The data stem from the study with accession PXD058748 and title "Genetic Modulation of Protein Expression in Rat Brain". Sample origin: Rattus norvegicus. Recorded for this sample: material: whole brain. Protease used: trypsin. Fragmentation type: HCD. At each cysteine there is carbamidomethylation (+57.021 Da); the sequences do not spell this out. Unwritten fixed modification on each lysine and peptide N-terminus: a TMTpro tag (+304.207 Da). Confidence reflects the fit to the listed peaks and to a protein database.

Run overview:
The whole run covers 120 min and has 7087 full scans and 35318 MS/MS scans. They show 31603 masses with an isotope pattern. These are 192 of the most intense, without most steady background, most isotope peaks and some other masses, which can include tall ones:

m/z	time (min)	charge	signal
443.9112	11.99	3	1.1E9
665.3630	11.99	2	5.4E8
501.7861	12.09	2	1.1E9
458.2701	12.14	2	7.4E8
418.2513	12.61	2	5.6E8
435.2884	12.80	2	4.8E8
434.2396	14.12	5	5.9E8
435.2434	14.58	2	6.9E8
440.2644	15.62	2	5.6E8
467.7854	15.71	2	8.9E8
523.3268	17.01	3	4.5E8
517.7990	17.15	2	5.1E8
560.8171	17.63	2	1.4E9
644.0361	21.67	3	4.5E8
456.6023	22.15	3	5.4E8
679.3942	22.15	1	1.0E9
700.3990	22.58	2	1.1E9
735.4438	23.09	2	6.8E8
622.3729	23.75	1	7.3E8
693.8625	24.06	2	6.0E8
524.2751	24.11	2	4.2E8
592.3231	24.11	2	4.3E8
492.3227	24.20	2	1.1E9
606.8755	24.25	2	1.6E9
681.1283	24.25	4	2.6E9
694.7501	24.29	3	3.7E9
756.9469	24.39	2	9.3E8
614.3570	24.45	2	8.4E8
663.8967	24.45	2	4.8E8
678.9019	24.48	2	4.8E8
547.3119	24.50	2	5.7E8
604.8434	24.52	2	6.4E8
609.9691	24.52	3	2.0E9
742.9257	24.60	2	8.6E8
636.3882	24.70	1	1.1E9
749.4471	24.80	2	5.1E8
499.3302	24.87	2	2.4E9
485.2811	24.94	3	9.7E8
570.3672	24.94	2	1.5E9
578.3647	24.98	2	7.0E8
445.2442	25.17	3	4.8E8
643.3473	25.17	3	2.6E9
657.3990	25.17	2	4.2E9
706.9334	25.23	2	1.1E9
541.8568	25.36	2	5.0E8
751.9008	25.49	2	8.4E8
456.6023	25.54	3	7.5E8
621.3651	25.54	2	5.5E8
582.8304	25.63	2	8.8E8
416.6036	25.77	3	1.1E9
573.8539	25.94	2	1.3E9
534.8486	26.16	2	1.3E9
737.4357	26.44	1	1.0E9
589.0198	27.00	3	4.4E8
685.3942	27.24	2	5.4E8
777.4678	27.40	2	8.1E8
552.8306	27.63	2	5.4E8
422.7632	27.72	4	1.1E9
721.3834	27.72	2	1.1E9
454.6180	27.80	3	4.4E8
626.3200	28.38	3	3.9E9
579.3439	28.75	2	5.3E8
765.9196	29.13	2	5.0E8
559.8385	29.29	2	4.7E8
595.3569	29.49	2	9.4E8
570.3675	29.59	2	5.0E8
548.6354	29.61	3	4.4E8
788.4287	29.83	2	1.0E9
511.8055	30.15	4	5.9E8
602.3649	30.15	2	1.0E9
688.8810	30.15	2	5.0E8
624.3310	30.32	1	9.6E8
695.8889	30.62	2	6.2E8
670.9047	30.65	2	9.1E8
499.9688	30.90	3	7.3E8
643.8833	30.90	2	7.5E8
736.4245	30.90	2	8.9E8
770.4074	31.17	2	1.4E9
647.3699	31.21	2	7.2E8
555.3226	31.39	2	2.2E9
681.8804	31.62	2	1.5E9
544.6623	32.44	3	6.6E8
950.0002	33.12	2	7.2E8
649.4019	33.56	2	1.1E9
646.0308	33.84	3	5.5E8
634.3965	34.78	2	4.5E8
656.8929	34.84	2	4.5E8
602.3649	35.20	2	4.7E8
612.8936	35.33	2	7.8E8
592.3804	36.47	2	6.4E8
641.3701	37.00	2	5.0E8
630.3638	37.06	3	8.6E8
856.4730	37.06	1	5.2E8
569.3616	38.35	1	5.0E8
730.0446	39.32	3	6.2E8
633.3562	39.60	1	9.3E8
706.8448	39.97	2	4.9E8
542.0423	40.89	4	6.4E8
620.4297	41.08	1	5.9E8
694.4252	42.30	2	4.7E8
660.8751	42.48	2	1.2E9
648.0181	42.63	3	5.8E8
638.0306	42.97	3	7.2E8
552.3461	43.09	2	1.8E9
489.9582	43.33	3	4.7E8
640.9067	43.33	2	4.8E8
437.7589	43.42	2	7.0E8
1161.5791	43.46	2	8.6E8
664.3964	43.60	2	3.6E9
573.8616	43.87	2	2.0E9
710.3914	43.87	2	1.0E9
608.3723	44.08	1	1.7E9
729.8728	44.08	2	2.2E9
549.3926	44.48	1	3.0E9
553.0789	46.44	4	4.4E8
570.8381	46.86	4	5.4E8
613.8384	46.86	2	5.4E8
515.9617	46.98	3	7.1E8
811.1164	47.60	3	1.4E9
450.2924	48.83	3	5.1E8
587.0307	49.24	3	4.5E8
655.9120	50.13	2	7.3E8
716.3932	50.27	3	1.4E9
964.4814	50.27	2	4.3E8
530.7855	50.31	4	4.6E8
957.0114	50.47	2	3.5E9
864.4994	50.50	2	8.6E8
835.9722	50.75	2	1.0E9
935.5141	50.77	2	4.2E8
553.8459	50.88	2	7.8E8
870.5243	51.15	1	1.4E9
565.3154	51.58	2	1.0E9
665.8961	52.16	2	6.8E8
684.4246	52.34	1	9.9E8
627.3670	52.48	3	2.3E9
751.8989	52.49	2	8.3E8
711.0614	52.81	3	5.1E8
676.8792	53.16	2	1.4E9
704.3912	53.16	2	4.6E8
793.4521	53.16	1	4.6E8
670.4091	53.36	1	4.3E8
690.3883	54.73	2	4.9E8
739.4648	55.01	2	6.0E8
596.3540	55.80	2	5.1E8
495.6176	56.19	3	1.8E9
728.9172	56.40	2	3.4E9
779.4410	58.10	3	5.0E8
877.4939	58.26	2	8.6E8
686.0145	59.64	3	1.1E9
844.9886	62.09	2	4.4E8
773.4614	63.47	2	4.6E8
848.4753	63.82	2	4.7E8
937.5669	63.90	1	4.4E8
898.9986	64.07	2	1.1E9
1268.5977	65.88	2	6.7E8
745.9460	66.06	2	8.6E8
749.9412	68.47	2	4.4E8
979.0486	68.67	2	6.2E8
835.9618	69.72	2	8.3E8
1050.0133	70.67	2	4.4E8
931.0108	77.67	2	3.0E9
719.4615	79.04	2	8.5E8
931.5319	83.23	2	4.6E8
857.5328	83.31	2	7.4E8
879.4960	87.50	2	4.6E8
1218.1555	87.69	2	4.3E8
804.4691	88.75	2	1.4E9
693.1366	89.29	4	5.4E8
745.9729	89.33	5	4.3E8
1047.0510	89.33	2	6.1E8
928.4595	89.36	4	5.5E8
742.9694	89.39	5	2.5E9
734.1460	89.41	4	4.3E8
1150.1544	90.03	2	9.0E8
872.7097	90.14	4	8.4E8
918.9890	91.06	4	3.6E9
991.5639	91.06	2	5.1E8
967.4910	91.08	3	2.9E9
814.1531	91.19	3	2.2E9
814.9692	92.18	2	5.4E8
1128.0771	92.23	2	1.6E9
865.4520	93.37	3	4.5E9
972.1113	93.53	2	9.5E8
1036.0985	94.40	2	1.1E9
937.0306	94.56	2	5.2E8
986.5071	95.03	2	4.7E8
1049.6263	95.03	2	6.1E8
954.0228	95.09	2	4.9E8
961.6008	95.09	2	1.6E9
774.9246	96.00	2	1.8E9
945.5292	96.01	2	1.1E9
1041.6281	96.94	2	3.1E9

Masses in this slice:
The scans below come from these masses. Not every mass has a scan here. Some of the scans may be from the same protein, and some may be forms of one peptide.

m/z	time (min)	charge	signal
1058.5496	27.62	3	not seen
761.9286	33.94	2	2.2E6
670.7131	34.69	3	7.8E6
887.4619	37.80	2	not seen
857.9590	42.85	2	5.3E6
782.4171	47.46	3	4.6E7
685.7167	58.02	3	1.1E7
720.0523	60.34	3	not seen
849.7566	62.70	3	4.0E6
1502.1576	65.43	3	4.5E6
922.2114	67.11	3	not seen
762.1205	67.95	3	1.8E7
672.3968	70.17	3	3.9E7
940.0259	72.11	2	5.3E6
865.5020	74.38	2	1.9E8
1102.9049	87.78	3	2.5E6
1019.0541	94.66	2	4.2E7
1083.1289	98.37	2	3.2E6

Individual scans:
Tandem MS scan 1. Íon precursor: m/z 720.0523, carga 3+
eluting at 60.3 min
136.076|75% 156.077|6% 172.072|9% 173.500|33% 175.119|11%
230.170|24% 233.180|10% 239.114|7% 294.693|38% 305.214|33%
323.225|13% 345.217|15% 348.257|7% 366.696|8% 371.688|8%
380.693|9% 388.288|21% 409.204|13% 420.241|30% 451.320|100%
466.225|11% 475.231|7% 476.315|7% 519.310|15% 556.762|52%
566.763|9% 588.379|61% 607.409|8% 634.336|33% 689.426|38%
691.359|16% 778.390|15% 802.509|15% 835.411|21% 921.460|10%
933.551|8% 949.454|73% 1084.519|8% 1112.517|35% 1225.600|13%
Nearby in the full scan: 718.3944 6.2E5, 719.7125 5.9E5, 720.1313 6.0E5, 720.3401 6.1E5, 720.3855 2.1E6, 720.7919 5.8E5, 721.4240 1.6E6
Candidates, best first:
- DVDGSGNYLMLTHK [99%]
Marked peaks:
136.08 → Imm-Y
172.07 → internal GN
239.11 → internal TH
294.69 → y2 2+
305.21 → tag ion
345.22 → y3 2+
420.24 → b1
451.32 → y1
519.31 → b2
588.38 → y2
634.34 → b3
689.43 → y3
691.36 → b4
778.39 → b5
802.51 → y4
835.41 → b6
921.46 → a7
933.55 → y5
949.45 → b7
1084.52 → a8
1112.52 → b8
1225.60 → b9

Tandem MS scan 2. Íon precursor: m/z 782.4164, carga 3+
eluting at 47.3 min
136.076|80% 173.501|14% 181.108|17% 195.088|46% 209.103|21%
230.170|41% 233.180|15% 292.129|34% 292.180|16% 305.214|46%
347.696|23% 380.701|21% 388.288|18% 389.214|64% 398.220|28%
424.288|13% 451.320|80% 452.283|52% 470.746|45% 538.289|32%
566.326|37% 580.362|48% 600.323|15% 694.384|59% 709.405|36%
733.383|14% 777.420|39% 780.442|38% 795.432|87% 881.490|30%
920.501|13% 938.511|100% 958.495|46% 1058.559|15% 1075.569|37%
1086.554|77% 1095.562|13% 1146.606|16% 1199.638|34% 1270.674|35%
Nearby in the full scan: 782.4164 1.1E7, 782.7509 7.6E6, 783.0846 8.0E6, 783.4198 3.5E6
Candidates, best first:
- FNQTYQLAHGTAEEK [99%]
Marked peaks:
136.08 → Imm-Y
181.11 → internal AH-CO
195.09 → internal HG
209.10 → internal AH
292.13 → internal YQ
305.21 → tag ion
424.29 → a1
451.32 → y1
452.28 → b1
538.29 → y7 2+
566.33 → b2
580.36 → y2
694.38 → b3
709.41 → y3
777.42 → b4-H2O
780.44 → y4
795.43 → b4
881.49 → y5
920.50 → y6-H2O
938.51 → y6
958.50 → b5
1058.56 → a6
1075.57 → y7
1086.55 → b6
1146.61 → y8
1199.64 → b7
1270.67 → b8

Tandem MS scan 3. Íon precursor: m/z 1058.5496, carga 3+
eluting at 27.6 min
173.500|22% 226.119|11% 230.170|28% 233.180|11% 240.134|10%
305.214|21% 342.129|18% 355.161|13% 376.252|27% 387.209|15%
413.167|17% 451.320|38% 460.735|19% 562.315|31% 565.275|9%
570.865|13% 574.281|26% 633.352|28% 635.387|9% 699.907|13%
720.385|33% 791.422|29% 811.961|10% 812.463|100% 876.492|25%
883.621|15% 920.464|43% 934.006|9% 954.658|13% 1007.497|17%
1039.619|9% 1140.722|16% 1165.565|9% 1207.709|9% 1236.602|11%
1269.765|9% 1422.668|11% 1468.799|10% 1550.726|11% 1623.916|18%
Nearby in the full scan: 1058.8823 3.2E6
Candidates, best first:
- AGEASAESTGAADGAPQEEGEAKK [99%]
Marked peaks:
226.12 → internal PQ
305.21 → tag ion
355.16 → internal PQE
376.25 → b1
451.32 → y1
562.32 → b3
570.87 → y5 2+
633.35 → b4
635.39 → y6 2+
699.91 → y7 2+
720.39 → b5
791.42 → b6
812.46 → y9 2+
876.49 → y11 2+
883.62 → y2
920.46 → b7
934.01 → y12 2+
954.66 → y3
1007.50 → b8
1140.72 → y5
1165.57 → b10
1236.60 → b11
1269.77 → y6
1422.67 → b13
1550.73 → b15
1623.92 → y9

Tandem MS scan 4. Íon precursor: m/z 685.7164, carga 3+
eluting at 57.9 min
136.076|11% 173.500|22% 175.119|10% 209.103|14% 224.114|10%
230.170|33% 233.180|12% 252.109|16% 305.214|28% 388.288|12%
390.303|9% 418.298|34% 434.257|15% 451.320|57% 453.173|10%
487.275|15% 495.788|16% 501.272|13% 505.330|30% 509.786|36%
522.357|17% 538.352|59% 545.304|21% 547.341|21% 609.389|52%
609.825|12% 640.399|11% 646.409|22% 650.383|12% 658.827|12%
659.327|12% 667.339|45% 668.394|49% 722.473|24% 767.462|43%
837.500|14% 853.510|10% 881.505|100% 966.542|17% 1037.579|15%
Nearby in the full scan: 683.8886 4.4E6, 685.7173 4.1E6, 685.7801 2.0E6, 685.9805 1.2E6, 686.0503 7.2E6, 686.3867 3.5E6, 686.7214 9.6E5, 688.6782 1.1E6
Candidates, best first:
- LSYVNHAEDLASK [99%]
Marked peaks:
136.08 → Imm-Y
209.10 → internal HA
224.11 → internal NH-CO
252.11 → internal NH
305.21 → tag ion
390.30 → a1
418.30 → b1
451.32 → y1
453.17 → internal HAED
501.27 → b6-NH3 2+
505.33 → b2
509.79 → b6 2+
538.35 → y2
545.30 → b7 2+
609.39 → y3
609.83 → b8 2+
640.40 → a3
650.38 → b3-H2O
658.83 → b9-NH3 2+
659.33 → b9-NH3 2+ M+1
667.34 → b9 2+
668.39 → b3
722.47 → y4
767.46 → b4
837.50 → y5
853.51 → a5
881.51 → b5
966.54 → y6
1037.58 → y7

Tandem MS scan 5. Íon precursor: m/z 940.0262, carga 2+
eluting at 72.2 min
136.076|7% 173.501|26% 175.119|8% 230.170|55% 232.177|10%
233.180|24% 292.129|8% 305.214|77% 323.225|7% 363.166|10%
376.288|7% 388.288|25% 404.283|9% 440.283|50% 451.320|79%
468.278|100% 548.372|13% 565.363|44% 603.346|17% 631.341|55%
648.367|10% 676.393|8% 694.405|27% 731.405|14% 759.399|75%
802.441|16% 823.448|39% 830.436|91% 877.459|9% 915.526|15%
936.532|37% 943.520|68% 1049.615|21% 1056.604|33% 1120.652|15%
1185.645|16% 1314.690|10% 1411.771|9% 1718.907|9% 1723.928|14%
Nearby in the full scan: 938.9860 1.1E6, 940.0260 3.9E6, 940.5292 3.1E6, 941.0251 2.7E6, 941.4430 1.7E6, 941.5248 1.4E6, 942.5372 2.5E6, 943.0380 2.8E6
Candidates, best first:
- YYQAILEENK [99%]
Marked peaks:
136.08 → Imm-Y
292.13 → internal YQ
305.21 → tag ion
363.17 → internal YQA
440.28 → a1
451.32 → y1
468.28 → b1
565.36 → y2
603.35 → a2
631.34 → b2
676.39 → y3-H2O
694.41 → y3
731.41 → a3
759.40 → b3
802.44 → a4
823.45 → y4
830.44 → b4
915.53 → a5
936.53 → y5
943.52 → b5
1049.62 → y6
1056.60 → b6
1120.65 → y7
1185.65 → b7
1314.69 → b8
1411.77 → y9

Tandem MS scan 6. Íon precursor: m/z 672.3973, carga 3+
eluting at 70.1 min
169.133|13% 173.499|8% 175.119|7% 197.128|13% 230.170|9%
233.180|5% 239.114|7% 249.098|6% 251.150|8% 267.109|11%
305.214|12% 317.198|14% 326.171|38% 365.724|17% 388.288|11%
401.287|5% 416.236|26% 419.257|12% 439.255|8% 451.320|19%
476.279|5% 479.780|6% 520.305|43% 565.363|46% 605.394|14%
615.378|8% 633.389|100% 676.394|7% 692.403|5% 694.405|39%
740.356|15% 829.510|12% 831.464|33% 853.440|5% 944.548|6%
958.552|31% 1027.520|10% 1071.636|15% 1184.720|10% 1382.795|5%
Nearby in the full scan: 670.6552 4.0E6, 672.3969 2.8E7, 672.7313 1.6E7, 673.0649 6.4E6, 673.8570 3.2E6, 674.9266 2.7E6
Candidates, best first:
- NTLPVELLHENK [99%]
Marked peaks:
169.13 → internal PV-CO
197.13 → internal PV
239.11 → internal HE-CO
249.10 → internal HE-H2O
251.15 → internal LH
267.11 → internal HE
305.21 → tag ion
326.17 → internal PVE
416.24 → y4 2+
419.26 → b1
439.26 → internal LPVE
451.32 → y1
520.31 → b2
565.36 → y2
605.39 → a3
615.38 → b3-H2O
633.39 → b3
676.39 → y3-H2O
694.41 → y3
829.51 → b5
831.46 → y4
944.55 → y5
958.55 → b6
1071.64 → b7
1184.72 → b8
1382.80 → y9

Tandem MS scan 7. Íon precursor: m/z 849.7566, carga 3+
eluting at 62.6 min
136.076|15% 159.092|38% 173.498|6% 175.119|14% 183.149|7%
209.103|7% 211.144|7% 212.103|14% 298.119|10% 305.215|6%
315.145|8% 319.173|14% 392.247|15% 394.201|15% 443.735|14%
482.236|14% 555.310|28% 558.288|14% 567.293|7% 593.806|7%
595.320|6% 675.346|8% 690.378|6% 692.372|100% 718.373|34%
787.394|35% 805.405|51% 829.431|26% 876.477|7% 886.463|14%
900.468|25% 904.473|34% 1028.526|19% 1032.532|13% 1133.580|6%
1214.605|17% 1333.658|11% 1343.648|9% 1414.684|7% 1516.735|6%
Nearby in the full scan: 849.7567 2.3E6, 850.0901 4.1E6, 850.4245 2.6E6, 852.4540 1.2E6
Candidates, best first:
- SYYSVQTAEWQAHPLYGSR [99%]
Marked peaks:
136.08 → Imm-Y
159.09 → Imm-W
175.12 → y1
183.15 → internal PL-CO
209.10 → internal AH
211.14 → internal PL
305.22 → tag ion
315.15 → internal WQ
319.17 → y3
392.25 → b1
482.24 → y4
555.31 → b2
595.32 → y5
675.35 → y6-NH3
690.38 → a3
692.37 → y6
718.37 → b3
787.39 → b4-H2O
805.41 → b4
829.43 → y7
876.48 → a5
886.46 → b5-H2O
900.47 → y8
904.47 → b5
1028.53 → y9
1032.53 → b6
1133.58 → b7
1214.61 → y10
1333.66 → b9
1343.65 → y11
1414.68 → y12

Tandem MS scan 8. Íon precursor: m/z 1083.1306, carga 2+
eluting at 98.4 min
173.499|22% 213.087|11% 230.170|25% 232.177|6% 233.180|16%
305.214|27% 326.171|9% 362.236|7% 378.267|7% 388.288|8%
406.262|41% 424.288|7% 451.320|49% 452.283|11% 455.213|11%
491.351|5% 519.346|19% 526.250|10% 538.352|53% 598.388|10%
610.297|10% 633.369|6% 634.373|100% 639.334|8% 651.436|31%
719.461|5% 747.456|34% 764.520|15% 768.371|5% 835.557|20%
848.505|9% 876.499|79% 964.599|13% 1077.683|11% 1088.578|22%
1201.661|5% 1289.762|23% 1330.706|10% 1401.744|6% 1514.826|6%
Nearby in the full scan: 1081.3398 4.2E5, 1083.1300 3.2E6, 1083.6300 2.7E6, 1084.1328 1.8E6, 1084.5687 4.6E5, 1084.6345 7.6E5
Candidates, best first:
- TIDIEPDIEALLSK [99%]
Marked peaks:
213.09 → internal PD
305.21 → tag ion
326.17 → internal PDI
378.27 → a1
406.26 → b1
451.32 → y1
455.21 → internal DIEP
491.35 → a2
519.35 → b2
526.25 → internal PDIEA
538.35 → y2
634.37 → b3
639.33 → internal PDIEAL
651.44 → y3
719.46 → a4
747.46 → b4
764.52 → y4
835.56 → y5
848.51 → a5
876.50 → b5
964.60 → y6
1077.68 → y7
1088.58 → b7
1201.66 → b8
1289.76 → y9
1330.71 → b9
1401.74 → b10
1514.83 → b11

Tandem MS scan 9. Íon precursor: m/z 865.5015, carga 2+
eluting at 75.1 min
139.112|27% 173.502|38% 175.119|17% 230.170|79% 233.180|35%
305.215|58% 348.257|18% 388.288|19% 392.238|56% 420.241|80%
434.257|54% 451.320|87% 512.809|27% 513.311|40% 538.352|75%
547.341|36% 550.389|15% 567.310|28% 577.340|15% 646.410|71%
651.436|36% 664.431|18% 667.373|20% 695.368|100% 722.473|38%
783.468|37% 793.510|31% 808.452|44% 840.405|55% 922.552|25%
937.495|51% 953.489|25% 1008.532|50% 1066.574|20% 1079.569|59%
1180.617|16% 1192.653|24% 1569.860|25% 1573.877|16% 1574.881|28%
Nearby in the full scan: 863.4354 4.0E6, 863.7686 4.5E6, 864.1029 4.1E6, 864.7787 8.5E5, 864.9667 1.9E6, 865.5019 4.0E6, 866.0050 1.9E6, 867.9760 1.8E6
Candidates, best first:
- DFQIEAAISK [99%]
Marked peaks:
305.22 → tag ion
420.24 → b1
451.32 → y1
538.35 → y2
567.31 → b2
651.44 → y3
667.37 → a3
695.37 → b3
722.47 → y4
793.51 → y5
808.45 → b4
922.55 → y6
937.50 → b5
1008.53 → b6
1079.57 → b7
1192.65 → b8
Apparently also in the isolation window: EYQDLLNVK (2+), giving y2 550.39, y3 664.43, b4 840.41, b5 953.49, b6 1066.57, b7 1180.62

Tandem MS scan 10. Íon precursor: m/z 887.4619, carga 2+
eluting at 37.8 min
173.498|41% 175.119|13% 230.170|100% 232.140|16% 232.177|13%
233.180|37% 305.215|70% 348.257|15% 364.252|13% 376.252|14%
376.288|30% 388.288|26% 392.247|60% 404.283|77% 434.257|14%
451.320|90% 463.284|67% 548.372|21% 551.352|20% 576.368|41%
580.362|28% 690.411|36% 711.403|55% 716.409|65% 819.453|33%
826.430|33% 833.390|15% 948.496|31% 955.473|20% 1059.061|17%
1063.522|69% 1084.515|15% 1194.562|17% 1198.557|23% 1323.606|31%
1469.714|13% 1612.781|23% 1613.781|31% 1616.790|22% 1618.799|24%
Candidates, best first:
- SALNEEDMEK [99%]
Marked peaks:
305.22 → tag ion
364.25 → a1
392.25 → b1
451.32 → y1
463.28 → b2
548.37 → a3
576.37 → b3
580.36 → y2
690.41 → b4
711.40 → y3
819.45 → b5
826.43 → y4
948.50 → b6
955.47 → y5
1063.52 → b7
1084.52 → y6
1194.56 → b8
1198.56 → y7
1323.61 → b9

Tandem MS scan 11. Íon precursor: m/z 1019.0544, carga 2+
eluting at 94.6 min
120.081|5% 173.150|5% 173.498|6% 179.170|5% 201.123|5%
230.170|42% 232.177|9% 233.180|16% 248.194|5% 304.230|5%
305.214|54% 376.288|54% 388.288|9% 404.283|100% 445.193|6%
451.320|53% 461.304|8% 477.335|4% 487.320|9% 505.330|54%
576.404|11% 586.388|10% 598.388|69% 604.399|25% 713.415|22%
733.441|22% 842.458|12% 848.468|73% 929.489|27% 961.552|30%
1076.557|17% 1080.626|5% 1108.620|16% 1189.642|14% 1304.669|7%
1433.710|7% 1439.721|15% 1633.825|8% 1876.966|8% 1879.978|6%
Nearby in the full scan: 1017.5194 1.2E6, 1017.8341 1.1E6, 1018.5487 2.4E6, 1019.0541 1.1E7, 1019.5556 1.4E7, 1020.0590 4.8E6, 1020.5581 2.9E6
Candidates, best first:
- VTVEDLFSEDFK [99%]
Marked peaks:
120.08 → Imm-F
201.12 → internal TV
305.21 → tag ion
376.29 → a1
404.28 → b1
445.19 → internal TVED
451.32 → y1
477.34 → a2
487.32 → b2-H2O
505.33 → b2
576.40 → a3
586.39 → b3-H2O
598.39 → y2
604.40 → b3
713.42 → y3
733.44 → b4
842.46 → y4
848.47 → b5
929.49 → y5
961.55 → b6
1076.56 → y6
1080.63 → a7
1108.62 → b7
1189.64 → y7
1304.67 → y8
1433.71 → y9
1439.72 → b10
1633.83 → y11

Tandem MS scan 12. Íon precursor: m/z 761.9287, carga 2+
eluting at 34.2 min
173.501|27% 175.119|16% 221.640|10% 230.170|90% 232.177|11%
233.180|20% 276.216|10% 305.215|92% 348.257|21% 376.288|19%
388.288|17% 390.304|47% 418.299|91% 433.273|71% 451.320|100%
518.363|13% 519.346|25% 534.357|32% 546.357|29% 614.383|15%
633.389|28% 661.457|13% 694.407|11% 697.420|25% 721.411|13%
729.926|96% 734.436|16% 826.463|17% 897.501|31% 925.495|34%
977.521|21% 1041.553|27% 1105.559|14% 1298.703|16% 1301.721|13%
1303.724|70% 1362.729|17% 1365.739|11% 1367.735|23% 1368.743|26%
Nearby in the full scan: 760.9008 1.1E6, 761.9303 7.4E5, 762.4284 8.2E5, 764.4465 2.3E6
Candidates, best first:
- LSESTSYK [90%]
Marked peaks:
305.22 → tag ion
390.30 → a1
418.30 → b1
451.32 → y1
614.38 → y2
721.41 → b4

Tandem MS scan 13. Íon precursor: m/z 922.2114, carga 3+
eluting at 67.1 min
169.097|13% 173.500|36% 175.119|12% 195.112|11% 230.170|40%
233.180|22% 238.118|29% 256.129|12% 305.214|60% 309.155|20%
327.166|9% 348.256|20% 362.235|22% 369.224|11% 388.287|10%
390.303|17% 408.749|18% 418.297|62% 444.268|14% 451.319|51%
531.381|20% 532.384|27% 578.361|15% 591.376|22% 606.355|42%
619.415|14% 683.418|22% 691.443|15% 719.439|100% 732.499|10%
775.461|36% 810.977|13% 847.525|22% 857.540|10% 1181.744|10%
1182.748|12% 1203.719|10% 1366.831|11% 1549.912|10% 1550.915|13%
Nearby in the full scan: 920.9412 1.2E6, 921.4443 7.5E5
Candidates, best first:
- GPFLPASAVAPSPSPSNKK [90%]
Marked peaks:
238.12 → internal PAS-H2O
256.13 → internal PAS
305.21 → tag ion
327.17 → internal PASA
362.24 → b1
451.32 → y1
578.36 → a3
591.38 → y5 2+
606.36 → b3
683.42 → y7 2+
691.44 → a4
719.44 → b4
775.46 → y9 2+
810.98 → y10 2+
1181.74 → y5
1182.75 → y5 M+1
1549.91 → y9
1550.92 → y9 M+1

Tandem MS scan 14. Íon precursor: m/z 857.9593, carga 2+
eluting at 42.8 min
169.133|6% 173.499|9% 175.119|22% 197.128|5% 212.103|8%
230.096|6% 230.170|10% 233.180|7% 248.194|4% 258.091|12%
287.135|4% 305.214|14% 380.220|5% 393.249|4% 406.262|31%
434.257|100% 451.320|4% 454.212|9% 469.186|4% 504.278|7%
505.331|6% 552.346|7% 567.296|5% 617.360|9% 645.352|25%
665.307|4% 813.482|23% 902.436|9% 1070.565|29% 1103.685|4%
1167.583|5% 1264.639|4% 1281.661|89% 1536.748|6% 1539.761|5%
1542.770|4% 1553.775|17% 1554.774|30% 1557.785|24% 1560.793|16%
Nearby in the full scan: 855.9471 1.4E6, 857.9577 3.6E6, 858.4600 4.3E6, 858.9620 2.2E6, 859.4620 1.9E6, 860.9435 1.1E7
Candidates, best first:
- EPNPCPVITVER [99%]
Marked peaks:
169.13 → internal PV-CO
175.12 → y1
197.13 → internal PV
212.10 → internal PN
230.10 → internal PC-CO
258.09 → internal PC
287.14 → y2-NH3
305.21 → tag ion
406.26 → a1
434.26 → b1
454.21 → internal PCPV
469.19 → internal PNPC
504.28 → y4
567.30 → internal PCPVI
617.36 → y5
645.35 → b3
665.31 → internal PNPCPV
813.48 → y7
902.44 → b5
1070.57 → y9
1167.58 → y10-NH3
1264.64 → y11-NH3
1281.66 → y11

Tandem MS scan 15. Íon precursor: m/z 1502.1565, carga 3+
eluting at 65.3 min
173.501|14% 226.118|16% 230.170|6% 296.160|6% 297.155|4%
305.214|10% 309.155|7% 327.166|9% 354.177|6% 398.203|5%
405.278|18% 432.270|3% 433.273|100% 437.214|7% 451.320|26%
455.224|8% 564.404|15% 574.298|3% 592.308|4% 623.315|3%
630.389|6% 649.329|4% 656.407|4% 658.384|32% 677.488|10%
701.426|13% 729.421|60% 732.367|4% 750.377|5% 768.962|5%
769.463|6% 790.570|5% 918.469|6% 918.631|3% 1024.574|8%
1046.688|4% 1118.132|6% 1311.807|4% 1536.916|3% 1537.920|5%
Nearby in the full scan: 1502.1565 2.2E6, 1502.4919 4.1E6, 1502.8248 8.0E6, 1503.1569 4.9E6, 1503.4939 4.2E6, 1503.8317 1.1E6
Candidates, best first:
- QPQAPPTPQQTPAPQTQGLPTQAQATPQHQQQLLLK [90%]
Marked peaks:
226.12 → internal PQ
296.16 → internal PPT
297.16 → internal PQA
305.21 → tag ion
309.16 → internal TPQ-H2O
327.17 → internal TPQ
354.18 → internal PQQ
398.20 → internal QTPA
405.28 → a1
433.27 → b1
451.32 → y1
455.22 → internal TPQQ
564.40 → y2
592.31 → internal PQAPPT
623.32 → internal PQQTPA
630.39 → a3
649.33 → internal PPTPQQ
656.41 → y8 2+
658.38 → b3
677.49 → y3
701.43 → a4
729.42 → b4
768.96 → y10 2+
769.46 → y10 2+ M+1
790.57 → y4
918.63 → y5
1024.57 → b7
1046.69 → y6
1311.81 → y8
1536.92 → y10
1537.92 → y10 M+1

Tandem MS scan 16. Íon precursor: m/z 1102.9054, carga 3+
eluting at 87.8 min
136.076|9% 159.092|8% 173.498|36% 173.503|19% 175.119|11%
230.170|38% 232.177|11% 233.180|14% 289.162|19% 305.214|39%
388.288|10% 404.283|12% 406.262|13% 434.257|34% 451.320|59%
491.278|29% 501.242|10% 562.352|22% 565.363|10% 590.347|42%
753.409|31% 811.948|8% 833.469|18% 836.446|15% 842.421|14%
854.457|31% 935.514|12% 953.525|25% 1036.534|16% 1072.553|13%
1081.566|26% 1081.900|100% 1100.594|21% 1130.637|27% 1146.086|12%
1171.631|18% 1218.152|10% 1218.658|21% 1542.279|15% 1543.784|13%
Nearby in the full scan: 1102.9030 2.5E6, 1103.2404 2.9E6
Candidates, best first:
- EGVYTVFAPTNEAFQAM[Oxidation]PPEELNK [90%]
Marked peaks:
136.08 → Imm-Y
305.21 → tag ion
406.26 → a1
434.26 → b1
451.32 → y1
491.28 → b2
562.35 → a3
565.36 → y2
590.35 → b3
753.41 → b4
836.45 → b5-H2O
854.46 → b5
935.51 → b6-H2O
953.53 → b6
1081.57 → prec-CH4SO 3+
1100.59 → b7
1130.64 → y7
1171.63 → b8

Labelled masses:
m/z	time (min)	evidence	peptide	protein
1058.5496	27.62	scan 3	AGEASAESTGAADGAPQEEGEAKK	Basp1
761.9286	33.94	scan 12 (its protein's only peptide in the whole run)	LSESTSYK	Fndc3a (rests on one peptide)
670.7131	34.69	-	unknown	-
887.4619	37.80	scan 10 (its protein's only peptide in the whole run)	SALNEEDMEK	Heatr5b (rests on one peptide)
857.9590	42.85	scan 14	EPNPCPVITVER	Aak1
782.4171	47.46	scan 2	FNQTYQLAHGTAEEK	Ttll12
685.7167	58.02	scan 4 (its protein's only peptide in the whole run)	LSYVNHAEDLASK	Cdk14 (rests on one peptide)
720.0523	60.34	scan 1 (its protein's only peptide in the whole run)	DVDGSGNYLMLTHK	Dhx32 (rests on one peptide)
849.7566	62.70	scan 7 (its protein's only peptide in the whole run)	SYYSVQTAEWQAHPLYGSR	Pcyox1l (rests on one peptide)
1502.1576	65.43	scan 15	QPQAPPTPQQTPAPQTQGLPTQAQATPQHQQQLLLK	Aak1
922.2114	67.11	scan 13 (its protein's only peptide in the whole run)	GPFLPASAVAPSPSPSNKK	Tbrg4 (rests on one peptide)
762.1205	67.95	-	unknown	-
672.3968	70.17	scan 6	NTLPVELLHENK	Rtn3
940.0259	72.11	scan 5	YYQAILEENK	Ttll12
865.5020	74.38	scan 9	DFQIEAAISK	Acadvl
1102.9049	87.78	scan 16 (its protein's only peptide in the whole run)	EGVYTVFAPTNEAFQAM[Oxidation]PPEELNK	Tgfbi (rests on one peptide)
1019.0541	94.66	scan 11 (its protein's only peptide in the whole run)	VTVEDLFSEDFK	Dpp6 (rests on one peptide)
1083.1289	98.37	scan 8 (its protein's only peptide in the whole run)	TIDIEPDIEALLSK	Gpx1 (rests on one peptide)

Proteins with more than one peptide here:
- Scans 2 and 5: 2 peptides of Tubulin tyrosine ligase like 12 (Ttll12, D4A1Q9). These scans cover residues 217-231 and 322-331 of its 688 residues.
- Scans 14 and 15: 2 peptides of AP2-associated protein kinase 1 (Aak1, A0A8I6A6D5). These scans cover residues 435-470 and 936-947 of its 1305 residues.